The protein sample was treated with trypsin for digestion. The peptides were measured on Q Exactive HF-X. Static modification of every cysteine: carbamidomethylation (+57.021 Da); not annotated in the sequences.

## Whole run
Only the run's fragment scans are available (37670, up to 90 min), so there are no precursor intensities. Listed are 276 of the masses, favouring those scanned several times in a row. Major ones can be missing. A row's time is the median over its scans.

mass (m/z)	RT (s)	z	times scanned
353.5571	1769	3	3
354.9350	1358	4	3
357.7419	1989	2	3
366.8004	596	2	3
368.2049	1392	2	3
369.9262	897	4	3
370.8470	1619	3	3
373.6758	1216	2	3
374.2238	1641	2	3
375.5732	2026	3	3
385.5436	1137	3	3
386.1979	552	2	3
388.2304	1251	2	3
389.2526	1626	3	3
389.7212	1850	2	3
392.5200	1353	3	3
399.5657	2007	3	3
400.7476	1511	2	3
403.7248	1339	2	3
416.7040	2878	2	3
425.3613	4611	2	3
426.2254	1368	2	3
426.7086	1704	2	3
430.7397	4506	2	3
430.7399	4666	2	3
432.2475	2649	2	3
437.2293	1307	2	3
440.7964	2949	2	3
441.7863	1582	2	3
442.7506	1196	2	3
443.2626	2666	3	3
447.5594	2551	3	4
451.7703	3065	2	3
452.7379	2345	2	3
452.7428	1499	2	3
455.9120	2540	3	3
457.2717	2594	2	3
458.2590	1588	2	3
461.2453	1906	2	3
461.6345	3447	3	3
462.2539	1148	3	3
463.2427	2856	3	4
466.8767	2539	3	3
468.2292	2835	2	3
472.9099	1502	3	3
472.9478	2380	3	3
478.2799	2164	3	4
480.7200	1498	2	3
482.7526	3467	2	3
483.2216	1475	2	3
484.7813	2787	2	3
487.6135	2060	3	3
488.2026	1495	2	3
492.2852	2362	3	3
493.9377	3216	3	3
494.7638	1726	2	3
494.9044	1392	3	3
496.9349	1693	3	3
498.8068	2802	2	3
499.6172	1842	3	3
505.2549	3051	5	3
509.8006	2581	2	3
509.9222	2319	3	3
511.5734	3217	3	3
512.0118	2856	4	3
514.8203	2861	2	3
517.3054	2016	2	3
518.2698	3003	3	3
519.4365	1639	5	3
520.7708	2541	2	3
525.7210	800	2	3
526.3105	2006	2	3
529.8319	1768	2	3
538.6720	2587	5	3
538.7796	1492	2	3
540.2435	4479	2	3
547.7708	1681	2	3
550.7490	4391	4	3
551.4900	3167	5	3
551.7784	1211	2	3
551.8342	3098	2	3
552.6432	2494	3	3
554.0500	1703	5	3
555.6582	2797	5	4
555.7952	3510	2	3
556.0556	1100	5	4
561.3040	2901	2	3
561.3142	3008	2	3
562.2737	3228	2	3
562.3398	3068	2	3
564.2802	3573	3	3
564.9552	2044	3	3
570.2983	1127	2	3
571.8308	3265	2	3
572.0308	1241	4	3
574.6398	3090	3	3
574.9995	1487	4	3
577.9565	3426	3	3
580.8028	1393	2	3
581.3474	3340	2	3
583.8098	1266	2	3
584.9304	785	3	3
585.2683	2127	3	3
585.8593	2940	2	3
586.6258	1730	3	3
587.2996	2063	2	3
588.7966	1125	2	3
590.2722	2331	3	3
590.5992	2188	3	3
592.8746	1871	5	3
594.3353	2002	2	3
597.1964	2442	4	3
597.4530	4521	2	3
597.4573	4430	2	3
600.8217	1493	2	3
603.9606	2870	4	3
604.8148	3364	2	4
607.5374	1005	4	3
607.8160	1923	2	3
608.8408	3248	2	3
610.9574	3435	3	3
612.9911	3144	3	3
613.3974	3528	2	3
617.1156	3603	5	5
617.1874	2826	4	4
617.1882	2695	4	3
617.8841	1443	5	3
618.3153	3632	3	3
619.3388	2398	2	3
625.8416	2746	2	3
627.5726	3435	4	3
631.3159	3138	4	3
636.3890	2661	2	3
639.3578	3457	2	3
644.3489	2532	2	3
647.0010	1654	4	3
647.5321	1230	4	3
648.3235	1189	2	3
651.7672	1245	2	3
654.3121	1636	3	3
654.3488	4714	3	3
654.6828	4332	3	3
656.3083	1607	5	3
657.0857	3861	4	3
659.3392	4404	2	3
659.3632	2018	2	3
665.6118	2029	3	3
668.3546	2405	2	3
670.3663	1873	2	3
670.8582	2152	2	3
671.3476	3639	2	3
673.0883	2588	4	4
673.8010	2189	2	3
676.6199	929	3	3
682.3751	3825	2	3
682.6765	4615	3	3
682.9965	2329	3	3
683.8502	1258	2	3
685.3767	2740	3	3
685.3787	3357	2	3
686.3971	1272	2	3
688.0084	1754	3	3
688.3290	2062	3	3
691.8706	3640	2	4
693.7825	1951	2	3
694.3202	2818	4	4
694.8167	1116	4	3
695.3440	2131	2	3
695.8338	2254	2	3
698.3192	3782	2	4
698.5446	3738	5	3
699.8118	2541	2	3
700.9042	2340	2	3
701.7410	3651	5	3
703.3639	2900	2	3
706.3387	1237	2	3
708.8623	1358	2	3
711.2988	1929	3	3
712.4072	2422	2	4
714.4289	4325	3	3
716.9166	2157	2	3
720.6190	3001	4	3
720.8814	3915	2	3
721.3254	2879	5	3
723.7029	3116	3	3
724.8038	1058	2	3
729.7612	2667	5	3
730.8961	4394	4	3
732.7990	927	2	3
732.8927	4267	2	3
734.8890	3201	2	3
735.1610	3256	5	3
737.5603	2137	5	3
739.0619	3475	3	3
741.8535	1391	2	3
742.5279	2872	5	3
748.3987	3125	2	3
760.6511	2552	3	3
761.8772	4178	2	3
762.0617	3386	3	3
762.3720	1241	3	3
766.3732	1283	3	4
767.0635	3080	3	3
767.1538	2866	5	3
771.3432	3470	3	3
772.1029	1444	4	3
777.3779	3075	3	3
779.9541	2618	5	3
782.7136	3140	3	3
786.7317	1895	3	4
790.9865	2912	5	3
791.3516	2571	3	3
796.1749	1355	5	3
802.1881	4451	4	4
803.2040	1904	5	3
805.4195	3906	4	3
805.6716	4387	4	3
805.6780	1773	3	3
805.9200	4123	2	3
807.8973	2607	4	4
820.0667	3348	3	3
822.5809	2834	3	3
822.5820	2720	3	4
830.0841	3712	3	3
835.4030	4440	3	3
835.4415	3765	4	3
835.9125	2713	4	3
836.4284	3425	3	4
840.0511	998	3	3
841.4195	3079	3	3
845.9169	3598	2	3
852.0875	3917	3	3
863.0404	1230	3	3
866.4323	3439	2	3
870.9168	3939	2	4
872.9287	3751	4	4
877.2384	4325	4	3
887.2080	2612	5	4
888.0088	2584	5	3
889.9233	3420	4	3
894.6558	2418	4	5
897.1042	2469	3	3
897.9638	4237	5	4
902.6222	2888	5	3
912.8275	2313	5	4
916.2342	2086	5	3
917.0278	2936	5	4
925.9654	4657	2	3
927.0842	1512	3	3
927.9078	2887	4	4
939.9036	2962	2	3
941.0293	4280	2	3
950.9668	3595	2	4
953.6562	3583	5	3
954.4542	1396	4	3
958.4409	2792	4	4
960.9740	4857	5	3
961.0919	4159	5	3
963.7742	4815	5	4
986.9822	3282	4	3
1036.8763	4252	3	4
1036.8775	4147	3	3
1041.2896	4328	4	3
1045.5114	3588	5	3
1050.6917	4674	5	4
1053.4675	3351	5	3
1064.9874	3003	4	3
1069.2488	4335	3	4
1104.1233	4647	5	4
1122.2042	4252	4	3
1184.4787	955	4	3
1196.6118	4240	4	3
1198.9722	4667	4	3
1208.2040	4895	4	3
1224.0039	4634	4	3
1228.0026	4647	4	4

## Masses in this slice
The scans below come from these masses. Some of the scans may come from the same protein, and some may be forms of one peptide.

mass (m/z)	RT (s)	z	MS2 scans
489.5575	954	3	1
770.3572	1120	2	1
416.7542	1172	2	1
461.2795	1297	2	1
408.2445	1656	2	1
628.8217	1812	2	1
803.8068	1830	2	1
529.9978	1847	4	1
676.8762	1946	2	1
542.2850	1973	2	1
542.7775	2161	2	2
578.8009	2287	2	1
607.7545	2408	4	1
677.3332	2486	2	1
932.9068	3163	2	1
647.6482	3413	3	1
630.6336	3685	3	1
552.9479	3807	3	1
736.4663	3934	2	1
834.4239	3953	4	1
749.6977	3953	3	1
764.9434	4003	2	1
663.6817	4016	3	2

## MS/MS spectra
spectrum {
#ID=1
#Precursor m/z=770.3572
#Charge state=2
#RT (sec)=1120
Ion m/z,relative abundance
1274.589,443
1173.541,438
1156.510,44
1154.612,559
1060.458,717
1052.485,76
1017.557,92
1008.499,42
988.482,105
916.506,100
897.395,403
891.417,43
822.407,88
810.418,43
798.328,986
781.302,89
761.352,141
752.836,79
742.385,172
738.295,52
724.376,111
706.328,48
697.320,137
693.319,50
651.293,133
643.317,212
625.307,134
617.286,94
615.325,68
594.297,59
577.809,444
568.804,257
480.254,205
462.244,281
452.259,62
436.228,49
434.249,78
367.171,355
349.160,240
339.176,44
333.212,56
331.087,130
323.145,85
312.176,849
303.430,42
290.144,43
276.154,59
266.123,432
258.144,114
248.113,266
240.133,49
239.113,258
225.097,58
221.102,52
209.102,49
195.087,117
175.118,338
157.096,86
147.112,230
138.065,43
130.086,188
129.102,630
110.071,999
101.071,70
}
Labelled peaks: [(110.071, "immonium H"), (798.328, "y6"), (312.176, "y2"), (1060.458, "y8"), (1274.589, "y10"), (1173.541, "y9"), (266.123, "b3"), (897.395, "y7"), (367.171, "b4"), (175.118, "y1"), (462.244, "b5-H2O"), (248.113, "b3-H2O"), (239.113, "HT internal"), (349.160, "b4-H2O"), (643.317, "b6"), (480.254, "b5"), (742.385, "b7"), (761.352, "parent-H2O^2"), (697.320, "y11-H2O^2"), (625.307, "b6-H2O"), (724.376, "b7-H2O"), (781.302, "y6-NH3"), (101.071, "a2"), (615.325, "a6"), (452.259, "a5"), (221.102, "HT-H2O internal"), (209.102, "AH internal"), (706.328, "y11^2"), (1156.510, "y9-NH3"), (339.176, "a4")]
Candidate peptides:
* GAHTLYVPNCDHR [0.99]

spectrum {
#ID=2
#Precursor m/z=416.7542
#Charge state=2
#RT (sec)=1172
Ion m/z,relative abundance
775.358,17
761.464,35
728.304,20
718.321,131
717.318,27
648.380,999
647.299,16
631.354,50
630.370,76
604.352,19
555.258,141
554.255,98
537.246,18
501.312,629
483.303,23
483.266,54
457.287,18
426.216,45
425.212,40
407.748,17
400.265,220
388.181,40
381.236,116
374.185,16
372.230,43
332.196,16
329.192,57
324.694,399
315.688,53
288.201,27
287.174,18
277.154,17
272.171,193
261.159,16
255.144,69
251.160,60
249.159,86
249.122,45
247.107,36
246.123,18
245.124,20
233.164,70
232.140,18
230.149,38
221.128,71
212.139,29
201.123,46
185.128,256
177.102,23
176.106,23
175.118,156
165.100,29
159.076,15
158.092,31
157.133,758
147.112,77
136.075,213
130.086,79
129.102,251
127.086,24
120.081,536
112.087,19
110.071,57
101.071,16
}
Labelled peaks: [(648.380, "y5"), (157.133, "a2"), (501.312, "y4"), (120.081, "immonium F"), (324.694, "y5^2"), (185.128, "b2"), (400.265, "y3"), (272.171, "y2"), (175.118, "y1"), (381.236, "y6^2"), (630.370, "y5-H2O"), (221.128, "FT-CO internal"), (233.164, "LF-CO internal"), (255.144, "y2-NH3"), (251.160, "y4^2"), (315.688, "y5-H2O^2"), (631.354, "y5-NH3"), (249.122, "FT internal"), (372.230, "y6-H2O^2"), (230.149, "TK internal"), (761.464, "y6"), (158.092, "y1-NH3"), (212.139, "TK-H2O internal"), (483.303, "y4-H2O"), (112.087, "immonium R-NH3"), (407.748, "parent-H2O^2"), (261.159, "LF internal"), (332.196, "b3")]
Candidate peptides:
* ALFTKPR [0.99]

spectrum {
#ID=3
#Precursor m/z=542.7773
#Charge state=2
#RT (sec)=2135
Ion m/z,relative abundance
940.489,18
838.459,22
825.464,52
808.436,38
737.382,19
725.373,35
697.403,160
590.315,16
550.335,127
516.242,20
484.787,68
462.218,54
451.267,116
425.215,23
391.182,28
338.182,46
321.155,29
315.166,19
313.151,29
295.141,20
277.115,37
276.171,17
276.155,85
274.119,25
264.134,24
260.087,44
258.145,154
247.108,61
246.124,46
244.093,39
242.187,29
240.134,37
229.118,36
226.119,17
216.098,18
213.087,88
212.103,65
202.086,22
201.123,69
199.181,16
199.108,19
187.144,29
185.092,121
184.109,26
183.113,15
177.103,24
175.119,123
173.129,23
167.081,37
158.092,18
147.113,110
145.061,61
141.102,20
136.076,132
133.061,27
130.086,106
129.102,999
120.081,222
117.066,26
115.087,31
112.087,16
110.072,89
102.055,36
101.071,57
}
Labelled peaks: [(120.081, "immonium F"), (697.403, "y5"), (136.076, "immonium Y"), (550.335, "y4"), (175.119, "y1"), (451.267, "y3"), (145.061, "b2"), (101.071, "immonium Q"), (825.464, "y6"), (338.182, "y2"), (260.087, "b3"), (808.436, "y6-NH3"), (321.155, "y2-NH3"), (117.066, "a2"), (158.092, "y1-NH3"), (940.489, "y7"), (112.087, "immonium R-NH3")]
Candidate peptides:
* SGN[Deamidated]QFVLYR [0.99]

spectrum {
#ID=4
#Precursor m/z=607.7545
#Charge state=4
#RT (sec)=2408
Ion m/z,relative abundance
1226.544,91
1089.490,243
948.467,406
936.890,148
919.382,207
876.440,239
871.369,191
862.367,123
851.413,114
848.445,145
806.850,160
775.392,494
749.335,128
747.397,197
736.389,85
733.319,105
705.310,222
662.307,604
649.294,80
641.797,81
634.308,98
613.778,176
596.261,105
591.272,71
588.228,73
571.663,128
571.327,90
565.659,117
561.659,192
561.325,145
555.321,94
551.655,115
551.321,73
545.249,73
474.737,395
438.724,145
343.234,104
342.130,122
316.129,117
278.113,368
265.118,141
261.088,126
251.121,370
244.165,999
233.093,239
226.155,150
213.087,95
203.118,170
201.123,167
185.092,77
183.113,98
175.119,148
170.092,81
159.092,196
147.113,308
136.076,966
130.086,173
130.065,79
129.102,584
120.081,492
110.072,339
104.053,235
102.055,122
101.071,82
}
Labelled peaks: [(136.076, "immonium Y"), (120.081, "immonium F"), (278.113, "b2"), (110.072, "immonium H"), (1089.490, "y9"), (104.053, "immonium M"), (705.310, "y12-NH3^2"), (919.382, "y7"), (871.369, "y15^2"), (613.778, "y10^2"), (806.850, "y14^2"), (175.119, "y1"), (936.890, "y16^2"), (749.335, "y13^2"), (261.088, "b2-NH3"), (862.367, "y6"), (102.055, "immonium E"), (596.261, "y4"), (733.319, "y5"), (1226.544, "y10"), (649.294, "y11^2"), (545.249, "y9^2")]
Candidate peptides:
* YNMFMEDAEAHGIGEHNFCR [0.99]

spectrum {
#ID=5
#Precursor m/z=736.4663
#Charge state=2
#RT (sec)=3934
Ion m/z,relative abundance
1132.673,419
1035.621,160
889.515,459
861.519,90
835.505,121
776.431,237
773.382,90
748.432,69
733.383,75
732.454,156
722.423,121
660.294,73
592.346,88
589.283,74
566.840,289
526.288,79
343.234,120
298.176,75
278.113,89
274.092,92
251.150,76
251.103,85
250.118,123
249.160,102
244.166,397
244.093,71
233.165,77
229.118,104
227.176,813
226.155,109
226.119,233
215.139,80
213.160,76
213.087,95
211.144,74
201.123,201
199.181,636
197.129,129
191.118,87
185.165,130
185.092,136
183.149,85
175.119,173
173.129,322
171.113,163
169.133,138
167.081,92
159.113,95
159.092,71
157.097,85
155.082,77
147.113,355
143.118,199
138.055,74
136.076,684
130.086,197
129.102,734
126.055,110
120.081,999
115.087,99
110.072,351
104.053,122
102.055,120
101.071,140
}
Labelled peaks: [(227.176, "b2"), (129.102, "y1-H2O"), (199.181, "a2"), (1132.673, "y10"), (244.166, "y2"), (147.113, "y1"), (110.072, "immonium H"), (566.840, "y10^2"), (130.086, "y1-NH3"), (1035.621, "y9"), (722.423, "y6"), (835.505, "y7"), (226.155, "y2-H2O"), (526.288, "PSLLD internal"), (298.176, "LPS internal")]
Candidate peptides:
* LLLPSLLDLHLPK [0.99]

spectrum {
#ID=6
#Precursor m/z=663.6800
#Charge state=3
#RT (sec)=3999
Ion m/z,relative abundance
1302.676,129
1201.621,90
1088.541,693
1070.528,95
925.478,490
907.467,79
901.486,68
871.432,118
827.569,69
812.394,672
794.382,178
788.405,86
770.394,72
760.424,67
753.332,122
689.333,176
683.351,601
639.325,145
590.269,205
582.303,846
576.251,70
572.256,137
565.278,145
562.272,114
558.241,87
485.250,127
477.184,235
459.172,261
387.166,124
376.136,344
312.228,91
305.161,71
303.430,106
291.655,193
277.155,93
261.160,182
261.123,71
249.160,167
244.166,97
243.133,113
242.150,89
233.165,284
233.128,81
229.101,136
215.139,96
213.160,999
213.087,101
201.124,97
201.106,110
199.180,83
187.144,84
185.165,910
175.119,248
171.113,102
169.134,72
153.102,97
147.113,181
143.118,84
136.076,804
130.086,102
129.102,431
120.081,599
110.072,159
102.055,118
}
Labelled peaks: [(213.160, "b2"), (185.165, "a2"), (582.303, "y4"), (136.076, "immonium Y"), (1088.541, "y8"), (812.394, "y6"), (683.351, "y5"), (120.081, "immonium F"), (925.478, "y7"), (376.136, "PM[Oxidation]M internal"), (175.119, "y1"), (477.184, "PM[Oxidation]MT internal"), (590.269, "PM[Oxidation]MTL internal"), (291.655, "y4^2"), (794.382, "y6-H2O"), (249.160, "LY-CO internal"), (565.278, "y4-NH3"), (1302.676, "y10"), (485.250, "y3"), (753.332, "PM[Oxidation]MTLY internal"), (102.055, "immonium E"), (243.133, "LE internal"), (215.139, "TL internal"), (1070.528, "y8-H2O"), (277.155, "LY internal"), (312.228, "b3"), (1201.621, "y9"), (788.405, "b7"), (187.144, "TL-CO internal"), (233.128, "PY-CO internal"), (907.467, "y7-H2O"), (770.394, "b7-H2O"), (305.161, "y2-NH3"), (261.123, "PY internal"), (901.486, "b8")]
Candidate peptides:
* VIVPM[Oxidation]MTLYLETPYFR [0.60]
* VIVPMM[Oxidation]TLYLETPYFR [0.40]

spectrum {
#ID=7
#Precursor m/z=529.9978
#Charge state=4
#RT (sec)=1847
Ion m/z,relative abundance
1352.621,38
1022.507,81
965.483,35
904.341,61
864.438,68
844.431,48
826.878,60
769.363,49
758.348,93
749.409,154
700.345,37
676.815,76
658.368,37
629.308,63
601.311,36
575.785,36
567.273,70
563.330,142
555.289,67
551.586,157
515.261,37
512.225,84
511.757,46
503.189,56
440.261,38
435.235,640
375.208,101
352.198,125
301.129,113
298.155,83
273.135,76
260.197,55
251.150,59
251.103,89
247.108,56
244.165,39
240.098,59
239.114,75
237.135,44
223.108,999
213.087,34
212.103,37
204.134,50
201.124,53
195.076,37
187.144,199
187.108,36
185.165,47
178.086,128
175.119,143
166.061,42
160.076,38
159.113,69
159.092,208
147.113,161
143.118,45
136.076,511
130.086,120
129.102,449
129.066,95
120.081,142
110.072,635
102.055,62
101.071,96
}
Labelled peaks: [(223.108, "a2"), (435.235, "y3"), (110.072, "immonium H"), (136.076, "immonium Y"), (159.092, "immonium W"), (551.586, "y13^3"), (749.409, "y5"), (175.119, "y1"), (563.330, "y4"), (352.198, "TIH internal"), (301.129, "HY internal"), (375.208, "y5^2"), (101.071, "immonium Q"), (758.348, "y12^2"), (251.103, "b2"), (1022.507, "y8"), (273.135, "HY-CO internal"), (676.815, "y11^2"), (567.273, "y9-NH3^2"), (864.438, "y6"), (826.878, "y13^2"), (251.150, "IH internal"), (503.189, "HYSD internal"), (511.757, "y8^2"), (1352.621, "y11"), (515.261, "YTIH internal"), (575.785, "y9^2"), (965.483, "y7")]
Candidate peptides:
* SYTIHYSDQGTDWKPYR [0.99]
Likely co-fragmented peptide: HTFSGVASVESSSGEAFHVGK, 4+, precursor 530.76. Ions: y1 147.113, y2 204.134, b2 239.114, y4 440.261, b6 629.308, y6 658.368, b7 700.345, y8 844.431

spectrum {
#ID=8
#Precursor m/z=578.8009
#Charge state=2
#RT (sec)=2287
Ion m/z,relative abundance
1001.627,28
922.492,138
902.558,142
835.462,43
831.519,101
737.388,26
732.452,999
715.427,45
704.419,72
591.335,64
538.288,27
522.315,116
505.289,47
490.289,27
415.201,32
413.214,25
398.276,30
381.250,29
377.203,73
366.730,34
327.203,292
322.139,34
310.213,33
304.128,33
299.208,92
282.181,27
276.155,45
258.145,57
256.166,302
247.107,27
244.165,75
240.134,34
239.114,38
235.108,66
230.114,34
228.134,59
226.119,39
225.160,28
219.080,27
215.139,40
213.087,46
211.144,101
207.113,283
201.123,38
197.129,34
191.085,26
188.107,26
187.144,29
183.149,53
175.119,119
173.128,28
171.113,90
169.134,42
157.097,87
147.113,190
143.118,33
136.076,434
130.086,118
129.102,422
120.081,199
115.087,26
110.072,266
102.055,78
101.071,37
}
Labelled peaks: [(136.076, "immonium Y"), (129.102, "y1-H2O"), (207.113, "a2"), (147.113, "y1"), (922.492, "y8"), (130.086, "y1-NH3"), (102.055, "immonium E"), (377.203, "y3"), (704.419, "y6"), (235.108, "b2"), (591.335, "y5"), (258.145, "y2-H2O"), (276.155, "y2"), (835.462, "y7"), (322.139, "b3"), (304.128, "b3-H2O"), (490.289, "y4")]
Candidate peptides:
* AYSMLTITEK [0.99]

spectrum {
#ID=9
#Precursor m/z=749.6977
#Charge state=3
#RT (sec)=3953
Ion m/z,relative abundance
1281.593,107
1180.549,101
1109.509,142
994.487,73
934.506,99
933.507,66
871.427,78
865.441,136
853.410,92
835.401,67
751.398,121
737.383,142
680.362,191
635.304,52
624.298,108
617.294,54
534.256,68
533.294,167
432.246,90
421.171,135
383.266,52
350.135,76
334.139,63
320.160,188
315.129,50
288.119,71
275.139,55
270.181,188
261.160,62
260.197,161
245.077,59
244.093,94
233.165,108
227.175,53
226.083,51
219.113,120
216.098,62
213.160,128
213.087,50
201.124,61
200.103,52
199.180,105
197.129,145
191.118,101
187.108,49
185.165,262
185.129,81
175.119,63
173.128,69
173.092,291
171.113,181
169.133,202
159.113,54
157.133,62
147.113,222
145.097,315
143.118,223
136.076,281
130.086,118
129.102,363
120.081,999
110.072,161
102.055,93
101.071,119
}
Labelled peaks: [(120.081, "immonium F"), (129.102, "y1-H2O"), (145.097, "a2"), (173.092, "b2"), (147.113, "y1"), (680.362, "y6"), (320.160, "b3"), (533.294, "y5"), (260.197, "y2"), (1109.509, "y10"), (865.441, "y8"), (421.171, "SDFA internal"), (751.398, "y7"), (219.113, "AF internal"), (130.086, "y1-NH3"), (233.165, "FI-CO internal"), (1281.593, "y12"), (191.118, "AF-CO internal"), (1180.549, "y11"), (244.093, "EN internal"), (102.055, "immonium E"), (853.410, "b8"), (432.246, "y4"), (185.129, "AI internal"), (350.135, "SDF internal"), (994.487, "y9"), (288.119, "TAD internal"), (173.128, "IS-CO internal"), (835.401, "b8-H2O"), (334.139, "DFA internal"), (261.160, "FI internal"), (157.133, "AI-CO internal"), (216.098, "EN-CO internal"), (201.124, "IS internal"), (245.077, "DE internal"), (617.294, "b6-H2O"), (635.304, "b6"), (226.083, "EN-H2O internal"), (315.129, "ENA internal")]
Candidate peptides:
* TAFISDFAITADENAFTGDIK [0.99]

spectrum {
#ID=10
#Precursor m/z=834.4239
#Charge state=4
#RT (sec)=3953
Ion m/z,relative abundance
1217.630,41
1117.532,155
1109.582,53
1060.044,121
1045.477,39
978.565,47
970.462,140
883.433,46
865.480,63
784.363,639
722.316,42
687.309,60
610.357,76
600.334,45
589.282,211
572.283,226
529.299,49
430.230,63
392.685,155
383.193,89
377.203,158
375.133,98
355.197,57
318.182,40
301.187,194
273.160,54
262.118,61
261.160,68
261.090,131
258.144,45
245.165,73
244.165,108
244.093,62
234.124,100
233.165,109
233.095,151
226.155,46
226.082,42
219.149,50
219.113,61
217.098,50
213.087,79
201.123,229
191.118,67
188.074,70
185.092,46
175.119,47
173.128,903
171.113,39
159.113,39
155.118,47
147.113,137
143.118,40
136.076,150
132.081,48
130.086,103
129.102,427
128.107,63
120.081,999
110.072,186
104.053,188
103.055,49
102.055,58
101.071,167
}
Labelled peaks: [(120.081, "immonium F"), (784.363, "y6"), (572.283, "y4"), (110.072, "immonium H"), (101.071, "immonium Q"), (392.685, "y6^2"), (1117.532, "y9"), (136.076, "immonium Y"), (970.462, "y8"), (1060.044, "b19^2"), (383.193, "PDGL internal"), (610.357, "b6"), (865.480, "b9"), (687.309, "y5"), (102.055, "immonium E"), (355.197, "GLPS internal"), (1109.582, "b20^2"), (978.565, "b10"), (175.119, "y1"), (883.433, "y7")]
Candidate peptides:
* KVPDGLPSALEQLYLEHNNVFSVPDSYFR [0.90]

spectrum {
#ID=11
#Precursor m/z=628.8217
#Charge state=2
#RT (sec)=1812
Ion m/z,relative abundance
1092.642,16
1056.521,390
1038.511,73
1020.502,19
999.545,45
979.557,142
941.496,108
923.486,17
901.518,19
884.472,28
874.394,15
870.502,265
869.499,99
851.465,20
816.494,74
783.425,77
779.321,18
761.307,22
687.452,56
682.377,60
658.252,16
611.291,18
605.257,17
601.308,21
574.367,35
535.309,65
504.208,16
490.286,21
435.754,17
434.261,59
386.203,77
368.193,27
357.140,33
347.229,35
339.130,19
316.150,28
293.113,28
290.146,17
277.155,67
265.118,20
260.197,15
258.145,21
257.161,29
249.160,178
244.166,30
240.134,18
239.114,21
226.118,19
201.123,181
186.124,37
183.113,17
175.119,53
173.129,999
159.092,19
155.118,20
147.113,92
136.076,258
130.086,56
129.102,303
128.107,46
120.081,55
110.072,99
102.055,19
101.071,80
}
Labelled peaks: [(173.129, "a2"), (1056.521, "y10"), (129.102, "y1-H2O"), (201.123, "b2"), (941.496, "y9"), (147.113, "y1"), (783.425, "y7"), (1038.511, "y10-H2O"), (535.309, "y5"), (682.377, "y6"), (434.261, "y4"), (130.086, "y1-NH3"), (120.081, "immonium F"), (347.229, "y3"), (884.472, "y8"), (316.150, "b3"), (183.113, "b2-H2O"), (923.486, "y9-H2O"), (260.197, "y2")]
Candidate peptides:
* TVDGTTFTSSIK [0.99]

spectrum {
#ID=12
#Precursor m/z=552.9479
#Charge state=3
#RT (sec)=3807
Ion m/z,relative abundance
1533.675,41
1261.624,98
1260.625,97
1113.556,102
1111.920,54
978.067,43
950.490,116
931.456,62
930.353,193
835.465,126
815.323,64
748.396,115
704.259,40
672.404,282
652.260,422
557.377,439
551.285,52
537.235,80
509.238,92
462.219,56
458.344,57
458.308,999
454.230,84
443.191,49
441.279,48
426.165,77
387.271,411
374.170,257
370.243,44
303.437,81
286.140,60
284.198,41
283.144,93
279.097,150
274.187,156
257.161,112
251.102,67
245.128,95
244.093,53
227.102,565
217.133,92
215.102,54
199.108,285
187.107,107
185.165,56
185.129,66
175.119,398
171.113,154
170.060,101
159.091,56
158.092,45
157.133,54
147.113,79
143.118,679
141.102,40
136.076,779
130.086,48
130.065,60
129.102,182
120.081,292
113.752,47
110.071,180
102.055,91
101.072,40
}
Labelled peaks: [(458.308, "y4"), (136.076, "immonium Y"), (143.118, "a2"), (227.102, "PE internal"), (557.377, "y5"), (652.260, "PEFYD internal"), (387.271, "y3"), (175.119, "y1"), (120.081, "immonium F"), (199.108, "PE-CO internal"), (672.404, "y6"), (374.170, "PEF internal"), (274.187, "y2"), (171.113, "b2"), (279.097, "YD internal"), (835.465, "y7"), (950.490, "y8"), (257.161, "y2-NH3"), (187.107, "DV-CO internal"), (1113.556, "y9"), (1261.624, "y10 isotope"), (1260.625, "y10"), (102.055, "immonium E"), (537.235, "PEFY internal"), (426.165, "FYD internal"), (251.102, "YD-CO internal"), (185.129, "AL internal"), (815.323, "PEFYDY internal"), (286.140, "DVA internal"), (157.133, "AL-CO internal"), (215.102, "DV internal"), (441.279, "y4-NH3"), (158.092, "y1-NH3"), (370.243, "y3-NH3"), (284.198, "VAL internal")]
Candidate peptides:
* GIPEFYDYDVALVR [0.99]

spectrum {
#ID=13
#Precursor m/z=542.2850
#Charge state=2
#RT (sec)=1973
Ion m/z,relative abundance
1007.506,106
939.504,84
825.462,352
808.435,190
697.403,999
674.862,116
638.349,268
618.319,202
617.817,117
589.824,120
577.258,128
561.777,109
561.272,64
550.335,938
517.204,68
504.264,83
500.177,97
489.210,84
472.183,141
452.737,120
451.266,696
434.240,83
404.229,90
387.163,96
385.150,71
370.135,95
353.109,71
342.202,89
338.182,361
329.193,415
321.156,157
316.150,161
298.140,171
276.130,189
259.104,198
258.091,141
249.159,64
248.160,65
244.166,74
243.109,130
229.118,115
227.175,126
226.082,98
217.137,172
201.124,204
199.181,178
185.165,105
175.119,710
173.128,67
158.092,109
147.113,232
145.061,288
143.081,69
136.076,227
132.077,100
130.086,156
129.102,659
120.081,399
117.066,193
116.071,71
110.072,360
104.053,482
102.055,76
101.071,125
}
Against scan 3, this peptide measures about 0.98 Da lighter. The peaks in common include scan 3's b2, y1, y2, y3, y4, y5 and y6. Shifted by that mass: that scan's b3 to 259.104, y7 to 939.504.
Labelled peaks: [(697.403, "y5"), (550.335, "y4"), (175.119, "y1"), (451.266, "y3"), (120.081, "immonium F"), (338.182, "y2"), (825.462, "y6"), (145.061, "b2"), (136.076, "immonium Y"), (259.104, "b3"), (117.066, "a2"), (808.435, "y6-NH3"), (321.156, "y2-NH3"), (243.109, "NQ internal"), (101.071, "immonium Q"), (158.092, "y1-NH3"), (387.163, "b4"), (370.135, "b4-NH3"), (939.504, "y7"), (434.240, "y3-NH3"), (517.204, "b5-NH3")]
Candidate peptides:
* SGNQFVLYR [0.99]

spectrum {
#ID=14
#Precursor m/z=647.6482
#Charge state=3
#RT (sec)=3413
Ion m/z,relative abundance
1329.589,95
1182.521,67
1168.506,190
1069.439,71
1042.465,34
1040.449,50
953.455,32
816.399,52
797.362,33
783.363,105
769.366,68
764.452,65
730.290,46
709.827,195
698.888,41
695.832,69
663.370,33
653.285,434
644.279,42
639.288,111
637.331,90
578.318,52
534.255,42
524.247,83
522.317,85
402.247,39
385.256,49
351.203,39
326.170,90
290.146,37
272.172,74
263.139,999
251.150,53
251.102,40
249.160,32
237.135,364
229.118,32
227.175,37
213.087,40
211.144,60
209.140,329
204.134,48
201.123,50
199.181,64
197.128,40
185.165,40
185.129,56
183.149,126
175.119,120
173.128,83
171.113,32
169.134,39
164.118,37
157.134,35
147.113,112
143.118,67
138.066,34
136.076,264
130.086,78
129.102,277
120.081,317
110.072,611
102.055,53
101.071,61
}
Labelled peaks: [(263.139, "y2"), (110.072, "immonium H"), (653.285, "b11^2"), (237.135, "b2"), (209.140, "a2"), (120.081, "immonium F"), (709.827, "b12^2"), (1168.506, "b10"), (183.149, "LP-CO internal"), (783.363, "b13^2"), (637.331, "b6"), (524.247, "b5"), (769.366, "a7"), (101.071, "immonium Q"), (211.144, "LP internal"), (185.129, "AI internal"), (102.055, "immonium E"), (251.150, "HL internal"), (1040.449, "b9"), (644.279, "b11-H2O^2"), (157.134, "AI-CO internal"), (797.362, "b7")]
Candidate peptides:
* HVSEAICNEQHLFLPF [0.99]

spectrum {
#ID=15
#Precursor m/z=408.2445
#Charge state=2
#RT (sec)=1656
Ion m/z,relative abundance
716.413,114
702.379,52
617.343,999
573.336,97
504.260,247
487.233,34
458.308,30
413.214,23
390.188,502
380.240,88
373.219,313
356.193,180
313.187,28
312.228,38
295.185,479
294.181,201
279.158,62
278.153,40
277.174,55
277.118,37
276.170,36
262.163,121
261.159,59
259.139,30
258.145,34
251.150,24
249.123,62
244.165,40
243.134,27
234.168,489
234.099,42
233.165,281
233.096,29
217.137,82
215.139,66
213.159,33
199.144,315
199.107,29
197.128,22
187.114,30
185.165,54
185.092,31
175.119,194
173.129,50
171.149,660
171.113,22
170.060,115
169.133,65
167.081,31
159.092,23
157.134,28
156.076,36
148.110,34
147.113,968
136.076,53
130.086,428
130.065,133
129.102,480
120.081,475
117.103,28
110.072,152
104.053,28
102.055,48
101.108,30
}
Labelled peaks: [(617.343, "y5"), (171.149, "a2"), (199.144, "b2"), (373.219, "y3"), (504.260, "y4"), (175.119, "y1"), (356.193, "y3-NH3"), (716.413, "y6"), (312.228, "b3"), (276.170, "y2"), (487.233, "y4-NH3"), (259.139, "y2-NH3"), (104.053, "immonium M")]
Candidate peptides:
* VVLMPTR [0.99]

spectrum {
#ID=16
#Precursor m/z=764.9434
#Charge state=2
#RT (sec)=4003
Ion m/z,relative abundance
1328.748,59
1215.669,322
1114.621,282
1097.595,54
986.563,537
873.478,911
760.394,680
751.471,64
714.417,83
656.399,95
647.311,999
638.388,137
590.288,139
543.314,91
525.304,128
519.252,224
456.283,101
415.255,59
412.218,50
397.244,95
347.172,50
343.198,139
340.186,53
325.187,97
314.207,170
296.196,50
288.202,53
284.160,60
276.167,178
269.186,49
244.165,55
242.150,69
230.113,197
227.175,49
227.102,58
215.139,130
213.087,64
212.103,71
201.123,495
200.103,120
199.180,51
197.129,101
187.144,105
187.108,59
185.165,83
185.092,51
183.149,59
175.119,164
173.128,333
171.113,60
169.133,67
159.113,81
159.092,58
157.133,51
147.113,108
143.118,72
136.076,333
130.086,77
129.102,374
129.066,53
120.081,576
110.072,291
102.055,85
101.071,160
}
Labelled peaks: [(647.311, "y7"), (873.478, "y9"), (760.394, "y8"), (986.563, "y10"), (201.123, "b2"), (173.128, "a2"), (1215.669, "y12"), (1114.621, "y11"), (519.252, "y5"), (230.113, "TQ internal"), (276.167, "y2"), (314.207, "b3"), (175.119, "y1"), (101.071, "immonium Q"), (590.288, "y6"), (343.198, "LTQ internal"), (638.388, "b6-H2O"), (215.139, "LT internal"), (525.304, "b5-H2O"), (187.144, "LT-CO internal"), (456.283, "LLTQ internal"), (197.129, "LT-H2O internal"), (325.187, "LTQ-H2O internal"), (656.399, "b6"), (397.244, "b4-H2O"), (543.314, "b5"), (102.055, "immonium E"), (143.118, "LG-CO internal"), (212.103, "TQ-H2O internal"), (242.150, "QI internal"), (751.471, "b7-H2O"), (171.113, "LG internal"), (1328.748, "y13"), (415.255, "b4"), (1097.595, "y11-NH3"), (129.066, "GA internal"), (199.180, "LL-CO internal"), (296.196, "b3-H2O"), (227.175, "LL internal")]
Candidate peptides:
* SLLTQILLGAGGETR [0.99]

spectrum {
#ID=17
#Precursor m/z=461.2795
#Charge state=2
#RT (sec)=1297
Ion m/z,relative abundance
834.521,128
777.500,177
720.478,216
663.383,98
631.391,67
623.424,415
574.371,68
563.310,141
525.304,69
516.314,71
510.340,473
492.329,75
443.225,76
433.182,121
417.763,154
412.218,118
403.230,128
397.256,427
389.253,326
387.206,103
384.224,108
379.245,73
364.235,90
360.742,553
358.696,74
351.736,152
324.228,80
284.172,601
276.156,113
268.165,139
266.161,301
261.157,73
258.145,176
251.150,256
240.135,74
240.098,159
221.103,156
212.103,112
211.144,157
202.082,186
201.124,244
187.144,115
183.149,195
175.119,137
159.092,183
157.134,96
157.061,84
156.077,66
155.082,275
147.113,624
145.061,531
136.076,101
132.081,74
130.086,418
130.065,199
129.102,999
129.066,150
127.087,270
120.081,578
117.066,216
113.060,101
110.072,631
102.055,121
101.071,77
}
Labelled peaks: [(129.102, "y1-H2O"), (110.072, "immonium H"), (147.113, "y1"), (284.172, "y2"), (360.742, "y6^2"), (145.061, "b2"), (510.340, "y4"), (397.256, "y3"), (130.086, "y1-NH3"), (623.424, "y5"), (389.253, "y7^2"), (266.161, "y2-H2O"), (155.082, "GP internal"), (127.087, "GP-CO internal"), (251.150, "IH internal"), (117.066, "a2"), (720.478, "y6"), (183.149, "PL-CO internal"), (202.082, "b3"), (777.500, "y7"), (211.144, "PL internal"), (417.763, "y8^2"), (268.165, "GPL internal"), (834.521, "y8"), (412.218, "b5"), (212.103, "GGP internal"), (384.224, "a5"), (364.235, "IIH internal"), (324.228, "PLI internal"), (492.329, "y4-H2O"), (379.245, "y3-H2O"), (525.304, "b6"), (574.371, "PLIIH internal")]
Candidate peptides:
* SGGPLIIHK [0.99]

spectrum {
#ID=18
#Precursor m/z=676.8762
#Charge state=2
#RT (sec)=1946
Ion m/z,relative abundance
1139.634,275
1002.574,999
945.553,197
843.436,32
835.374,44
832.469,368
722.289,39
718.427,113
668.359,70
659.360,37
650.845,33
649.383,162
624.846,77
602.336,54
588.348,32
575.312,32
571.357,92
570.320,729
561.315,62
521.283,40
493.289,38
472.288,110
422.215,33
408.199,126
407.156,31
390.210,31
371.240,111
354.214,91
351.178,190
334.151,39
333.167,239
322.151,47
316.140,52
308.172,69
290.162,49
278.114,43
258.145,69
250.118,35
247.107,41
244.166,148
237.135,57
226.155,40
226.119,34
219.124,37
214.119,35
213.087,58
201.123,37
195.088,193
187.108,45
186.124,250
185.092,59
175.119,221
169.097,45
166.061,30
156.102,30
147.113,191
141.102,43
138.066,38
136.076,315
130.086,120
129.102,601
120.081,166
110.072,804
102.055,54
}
Labelled peaks: [(1002.574, "y9"), (110.072, "immonium H"), (570.320, "y10^2"), (832.469, "y7"), (1139.634, "y10"), (186.124, "a2"), (333.167, "b3-H2O"), (175.119, "y1"), (945.553, "y8"), (195.088, "HG internal"), (351.178, "b3"), (120.081, "immonium F"), (408.199, "b4"), (718.427, "y6"), (371.240, "y3"), (472.288, "y4"), (571.357, "y5"), (354.214, "y3-NH3"), (668.359, "parent-NH3^2"), (308.172, "HGI internal"), (561.315, "y10-H2O^2"), (237.135, "VH internal"), (521.283, "b5"), (334.151, "b3-NH3"), (493.289, "a5"), (201.123, "VT internal"), (214.119, "b2"), (422.215, "HGIN internal")]
Candidate peptides:
* NVHGINFVTPVR [0.99]
Likely co-fragmented peptide: NYELLCGDNTR, 2+, precursor 677.81. Ions: b2 278.114, y3 390.210, b3 407.156, y6 722.289, y7 835.374

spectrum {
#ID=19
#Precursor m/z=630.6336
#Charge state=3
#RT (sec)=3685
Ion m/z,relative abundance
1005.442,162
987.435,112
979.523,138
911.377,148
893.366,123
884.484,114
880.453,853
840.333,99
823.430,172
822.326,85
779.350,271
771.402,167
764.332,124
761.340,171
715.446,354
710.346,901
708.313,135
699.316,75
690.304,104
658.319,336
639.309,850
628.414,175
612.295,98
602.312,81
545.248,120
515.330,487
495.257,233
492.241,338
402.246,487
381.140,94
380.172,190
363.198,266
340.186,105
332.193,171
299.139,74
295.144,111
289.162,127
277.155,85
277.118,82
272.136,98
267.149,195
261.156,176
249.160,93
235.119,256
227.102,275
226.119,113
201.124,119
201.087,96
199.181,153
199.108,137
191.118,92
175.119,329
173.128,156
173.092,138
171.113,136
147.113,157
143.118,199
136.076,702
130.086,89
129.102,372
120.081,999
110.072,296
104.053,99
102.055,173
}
Labelled peaks: [(120.081, "immonium F"), (710.346, "y6"), (880.453, "y8"), (639.309, "y5"), (492.241, "y4"), (175.119, "y1"), (363.198, "y3"), (267.149, "a2"), (102.055, "immonium E"), (823.430, "y7"), (911.377, "b8"), (979.523, "y9"), (893.366, "b8-H2O"), (295.144, "b2"), (840.333, "b7"), (822.326, "b7-H2O")]
Candidate peptides:
* FFEEGTEAVGLAFESTR [0.99]
Likely co-fragmented peptide: HPYFYAPELLYYANK, 3+, precursor 630.31. Ions: y1 147.113, b2 235.119, y2 261.156, y3 332.193, y4 495.257, b4 545.248, y5 658.319, b5 708.313, y6 771.402, b6 779.350, y7 884.484, b8 1005.442

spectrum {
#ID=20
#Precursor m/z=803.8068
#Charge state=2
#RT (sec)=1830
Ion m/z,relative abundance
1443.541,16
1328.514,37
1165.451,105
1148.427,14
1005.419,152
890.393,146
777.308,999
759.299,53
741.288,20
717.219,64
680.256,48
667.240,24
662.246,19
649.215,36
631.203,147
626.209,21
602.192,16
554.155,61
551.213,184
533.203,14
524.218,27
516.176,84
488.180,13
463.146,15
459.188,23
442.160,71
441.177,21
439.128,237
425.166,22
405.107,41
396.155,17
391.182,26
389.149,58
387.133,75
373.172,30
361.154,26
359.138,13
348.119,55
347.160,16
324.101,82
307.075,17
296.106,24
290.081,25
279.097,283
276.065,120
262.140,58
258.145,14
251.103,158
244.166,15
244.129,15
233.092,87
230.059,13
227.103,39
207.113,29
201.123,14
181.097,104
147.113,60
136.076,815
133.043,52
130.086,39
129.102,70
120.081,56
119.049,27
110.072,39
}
Labelled peaks: [(777.308, "y6"), (136.076, "immonium Y"), (279.097, "b2"), (439.128, "DYC internal"), (551.213, "y4"), (251.103, "a2"), (1005.419, "y8"), (631.203, "PECED internal"), (890.393, "y7"), (276.065, "CD internal"), (1165.451, "y9"), (516.176, "PECE internal"), (324.101, "YC internal"), (387.133, "PEC internal"), (442.160, "b3"), (129.102, "y1-H2O"), (717.219, "b5"), (554.155, "DYCD internal"), (147.113, "y1"), (262.140, "y2"), (389.149, "CDI internal"), (759.299, "y6-H2O"), (133.043, "immonium C(cam)"), (680.256, "y5"), (405.107, "CED internal"), (130.086, "y1-NH3"), (227.103, "PE internal"), (1328.514, "y10"), (373.172, "y3-H2O"), (391.182, "y3"), (290.081, "EC internal"), (296.106, "YC-CO internal"), (662.246, "y5-H2O"), (1443.541, "y11"), (602.192, "b4"), (244.129, "y2-H2O"), (1148.427, "y9-NH3"), (533.203, "y4-H2O")]
Candidate peptides:
* YDYCDIPECEDK [0.99]

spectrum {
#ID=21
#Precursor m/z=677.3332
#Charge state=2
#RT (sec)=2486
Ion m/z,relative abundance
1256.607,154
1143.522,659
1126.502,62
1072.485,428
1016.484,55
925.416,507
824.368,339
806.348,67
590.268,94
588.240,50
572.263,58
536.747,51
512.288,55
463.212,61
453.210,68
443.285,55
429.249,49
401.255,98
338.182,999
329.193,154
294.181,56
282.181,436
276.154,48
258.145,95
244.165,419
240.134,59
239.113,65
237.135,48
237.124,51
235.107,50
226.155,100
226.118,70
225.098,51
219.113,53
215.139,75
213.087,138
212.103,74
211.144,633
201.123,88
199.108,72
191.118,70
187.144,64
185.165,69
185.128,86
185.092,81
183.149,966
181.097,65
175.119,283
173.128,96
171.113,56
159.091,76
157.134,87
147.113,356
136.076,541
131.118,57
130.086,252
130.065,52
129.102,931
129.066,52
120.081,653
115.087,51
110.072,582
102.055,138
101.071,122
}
Labelled peaks: [(338.182, "y2"), (183.149, "a2"), (1143.522, "y9"), (120.081, "immonium F"), (211.144, "b2"), (110.072, "immonium H"), (136.076, "immonium Y"), (925.416, "y7"), (282.181, "b3"), (1072.485, "y8"), (824.368, "y6"), (175.119, "y1"), (1256.607, "y10"), (401.255, "a4"), (590.268, "y4"), (157.134, "LA-CO internal"), (185.128, "LA internal"), (191.118, "AF-CO internal"), (453.210, "y3"), (1126.502, "y9-NH3"), (463.212, "y7^2"), (572.263, "y9^2"), (512.288, "b5-H2O"), (1016.484, "b9"), (219.113, "AF internal"), (536.747, "y8^2"), (225.098, "SH internal"), (235.107, "FS internal"), (429.249, "b4")]
Candidate peptides:
* PLAFTFSHDYR [0.99]

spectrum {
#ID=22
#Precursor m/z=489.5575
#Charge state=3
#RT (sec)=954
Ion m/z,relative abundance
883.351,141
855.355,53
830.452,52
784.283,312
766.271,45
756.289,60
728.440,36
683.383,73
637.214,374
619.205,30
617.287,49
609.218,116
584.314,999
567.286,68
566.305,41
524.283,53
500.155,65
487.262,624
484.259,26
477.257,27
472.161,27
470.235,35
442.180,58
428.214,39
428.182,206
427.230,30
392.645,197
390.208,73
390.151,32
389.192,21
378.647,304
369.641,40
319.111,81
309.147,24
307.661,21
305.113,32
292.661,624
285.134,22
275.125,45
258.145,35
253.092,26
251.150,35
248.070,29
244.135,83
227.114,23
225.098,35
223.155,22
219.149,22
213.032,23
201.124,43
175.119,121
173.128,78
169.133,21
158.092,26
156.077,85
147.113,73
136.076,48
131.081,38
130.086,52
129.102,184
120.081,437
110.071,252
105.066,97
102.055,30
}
Labelled peaks: [(584.314, "y5"), (292.661, "y5^2"), (487.262, "y4"), (120.081, "immonium F"), (637.214, "b5"), (784.283, "b6"), (110.071, "immonium H"), (392.645, "b6^2"), (883.351, "b7"), (175.119, "y1"), (609.218, "a5"), (244.135, "y4^2"), (319.111, "b5^2"), (390.208, "y3"), (683.383, "y6"), (567.286, "y5-NH3"), (500.155, "b4"), (756.289, "a6"), (442.180, "b7^2"), (855.355, "a7"), (830.452, "y7"), (766.271, "b6-H2O"), (275.125, "HH internal"), (566.305, "y5-H2O"), (470.235, "y4-NH3"), (225.098, "DH-CO internal"), (390.151, "DHH internal"), (619.205, "b5-H2O"), (248.070, "b2"), (472.161, "a4"), (158.092, "y1-NH3"), (253.092, "DH internal"), (484.259, "y8^2"), (285.134, "HF internal")]
Candidate peptides:
* SCDHHFVPPSQR [0.99]

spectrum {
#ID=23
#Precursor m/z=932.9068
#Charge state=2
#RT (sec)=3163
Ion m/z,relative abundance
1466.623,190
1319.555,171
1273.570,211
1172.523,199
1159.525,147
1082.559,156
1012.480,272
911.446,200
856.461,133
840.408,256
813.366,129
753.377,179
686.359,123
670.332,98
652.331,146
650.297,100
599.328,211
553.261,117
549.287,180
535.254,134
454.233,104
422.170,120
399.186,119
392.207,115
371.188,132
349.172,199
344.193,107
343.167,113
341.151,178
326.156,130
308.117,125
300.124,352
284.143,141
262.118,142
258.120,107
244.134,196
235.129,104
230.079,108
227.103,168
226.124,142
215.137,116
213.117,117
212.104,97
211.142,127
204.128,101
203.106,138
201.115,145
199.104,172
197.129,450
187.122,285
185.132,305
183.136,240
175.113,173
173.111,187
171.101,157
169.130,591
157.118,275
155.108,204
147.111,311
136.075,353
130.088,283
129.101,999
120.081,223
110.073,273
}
Labelled peaks: [(129.101, "y1-H2O"), (136.075, "immonium Y"), (147.111, "y1"), (130.088, "y1-NH3"), (120.081, "immonium F"), (1466.623, "y12"), (1319.555, "y11"), (1159.525, "y10"), (813.366, "y7"), (399.186, "b4"), (650.297, "y6")]
Candidate peptides:
* SDPVFCFAQYEESTGK [0.98]

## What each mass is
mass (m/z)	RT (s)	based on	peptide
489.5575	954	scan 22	SCDHHFVPPSQR
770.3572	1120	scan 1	GAHTLYVPNCDHR
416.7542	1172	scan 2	ALFTKPR
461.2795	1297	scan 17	SGGPLIIHK
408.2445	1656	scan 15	VVLMPTR
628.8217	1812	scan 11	TVDGTTFTSSIK
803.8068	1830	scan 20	YDYCDIPECEDK
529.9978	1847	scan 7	SYTIHYSDQGTDWKPYR
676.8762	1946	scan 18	NVHGINFVTPVR
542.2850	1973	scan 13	SGNQFVLYR
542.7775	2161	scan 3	SGN[Deamidated]QFVLYR
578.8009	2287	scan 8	AYSMLTITEK
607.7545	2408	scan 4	YNMFMEDAEAHGIGEHNFCR
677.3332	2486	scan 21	PLAFTFSHDYR
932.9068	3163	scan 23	SDPVFCFAQYEESTGK
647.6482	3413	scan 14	HVSEAICNEQHLFLPF
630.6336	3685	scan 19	FFEEGTEAVGLAFESTR
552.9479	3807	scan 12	GIPEFYDYDVALVR
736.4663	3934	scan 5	LLLPSLLDLHLPK
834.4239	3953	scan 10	KVPDGLPSALEQLYLEHNNVFSVPDSYFR
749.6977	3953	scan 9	TAFISDFAITADENAFTGDIK
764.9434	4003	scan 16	SLLTQILLGAGGETR
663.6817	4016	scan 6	VIVPM[Oxidation]MTLYLETPYFR (site uncertain)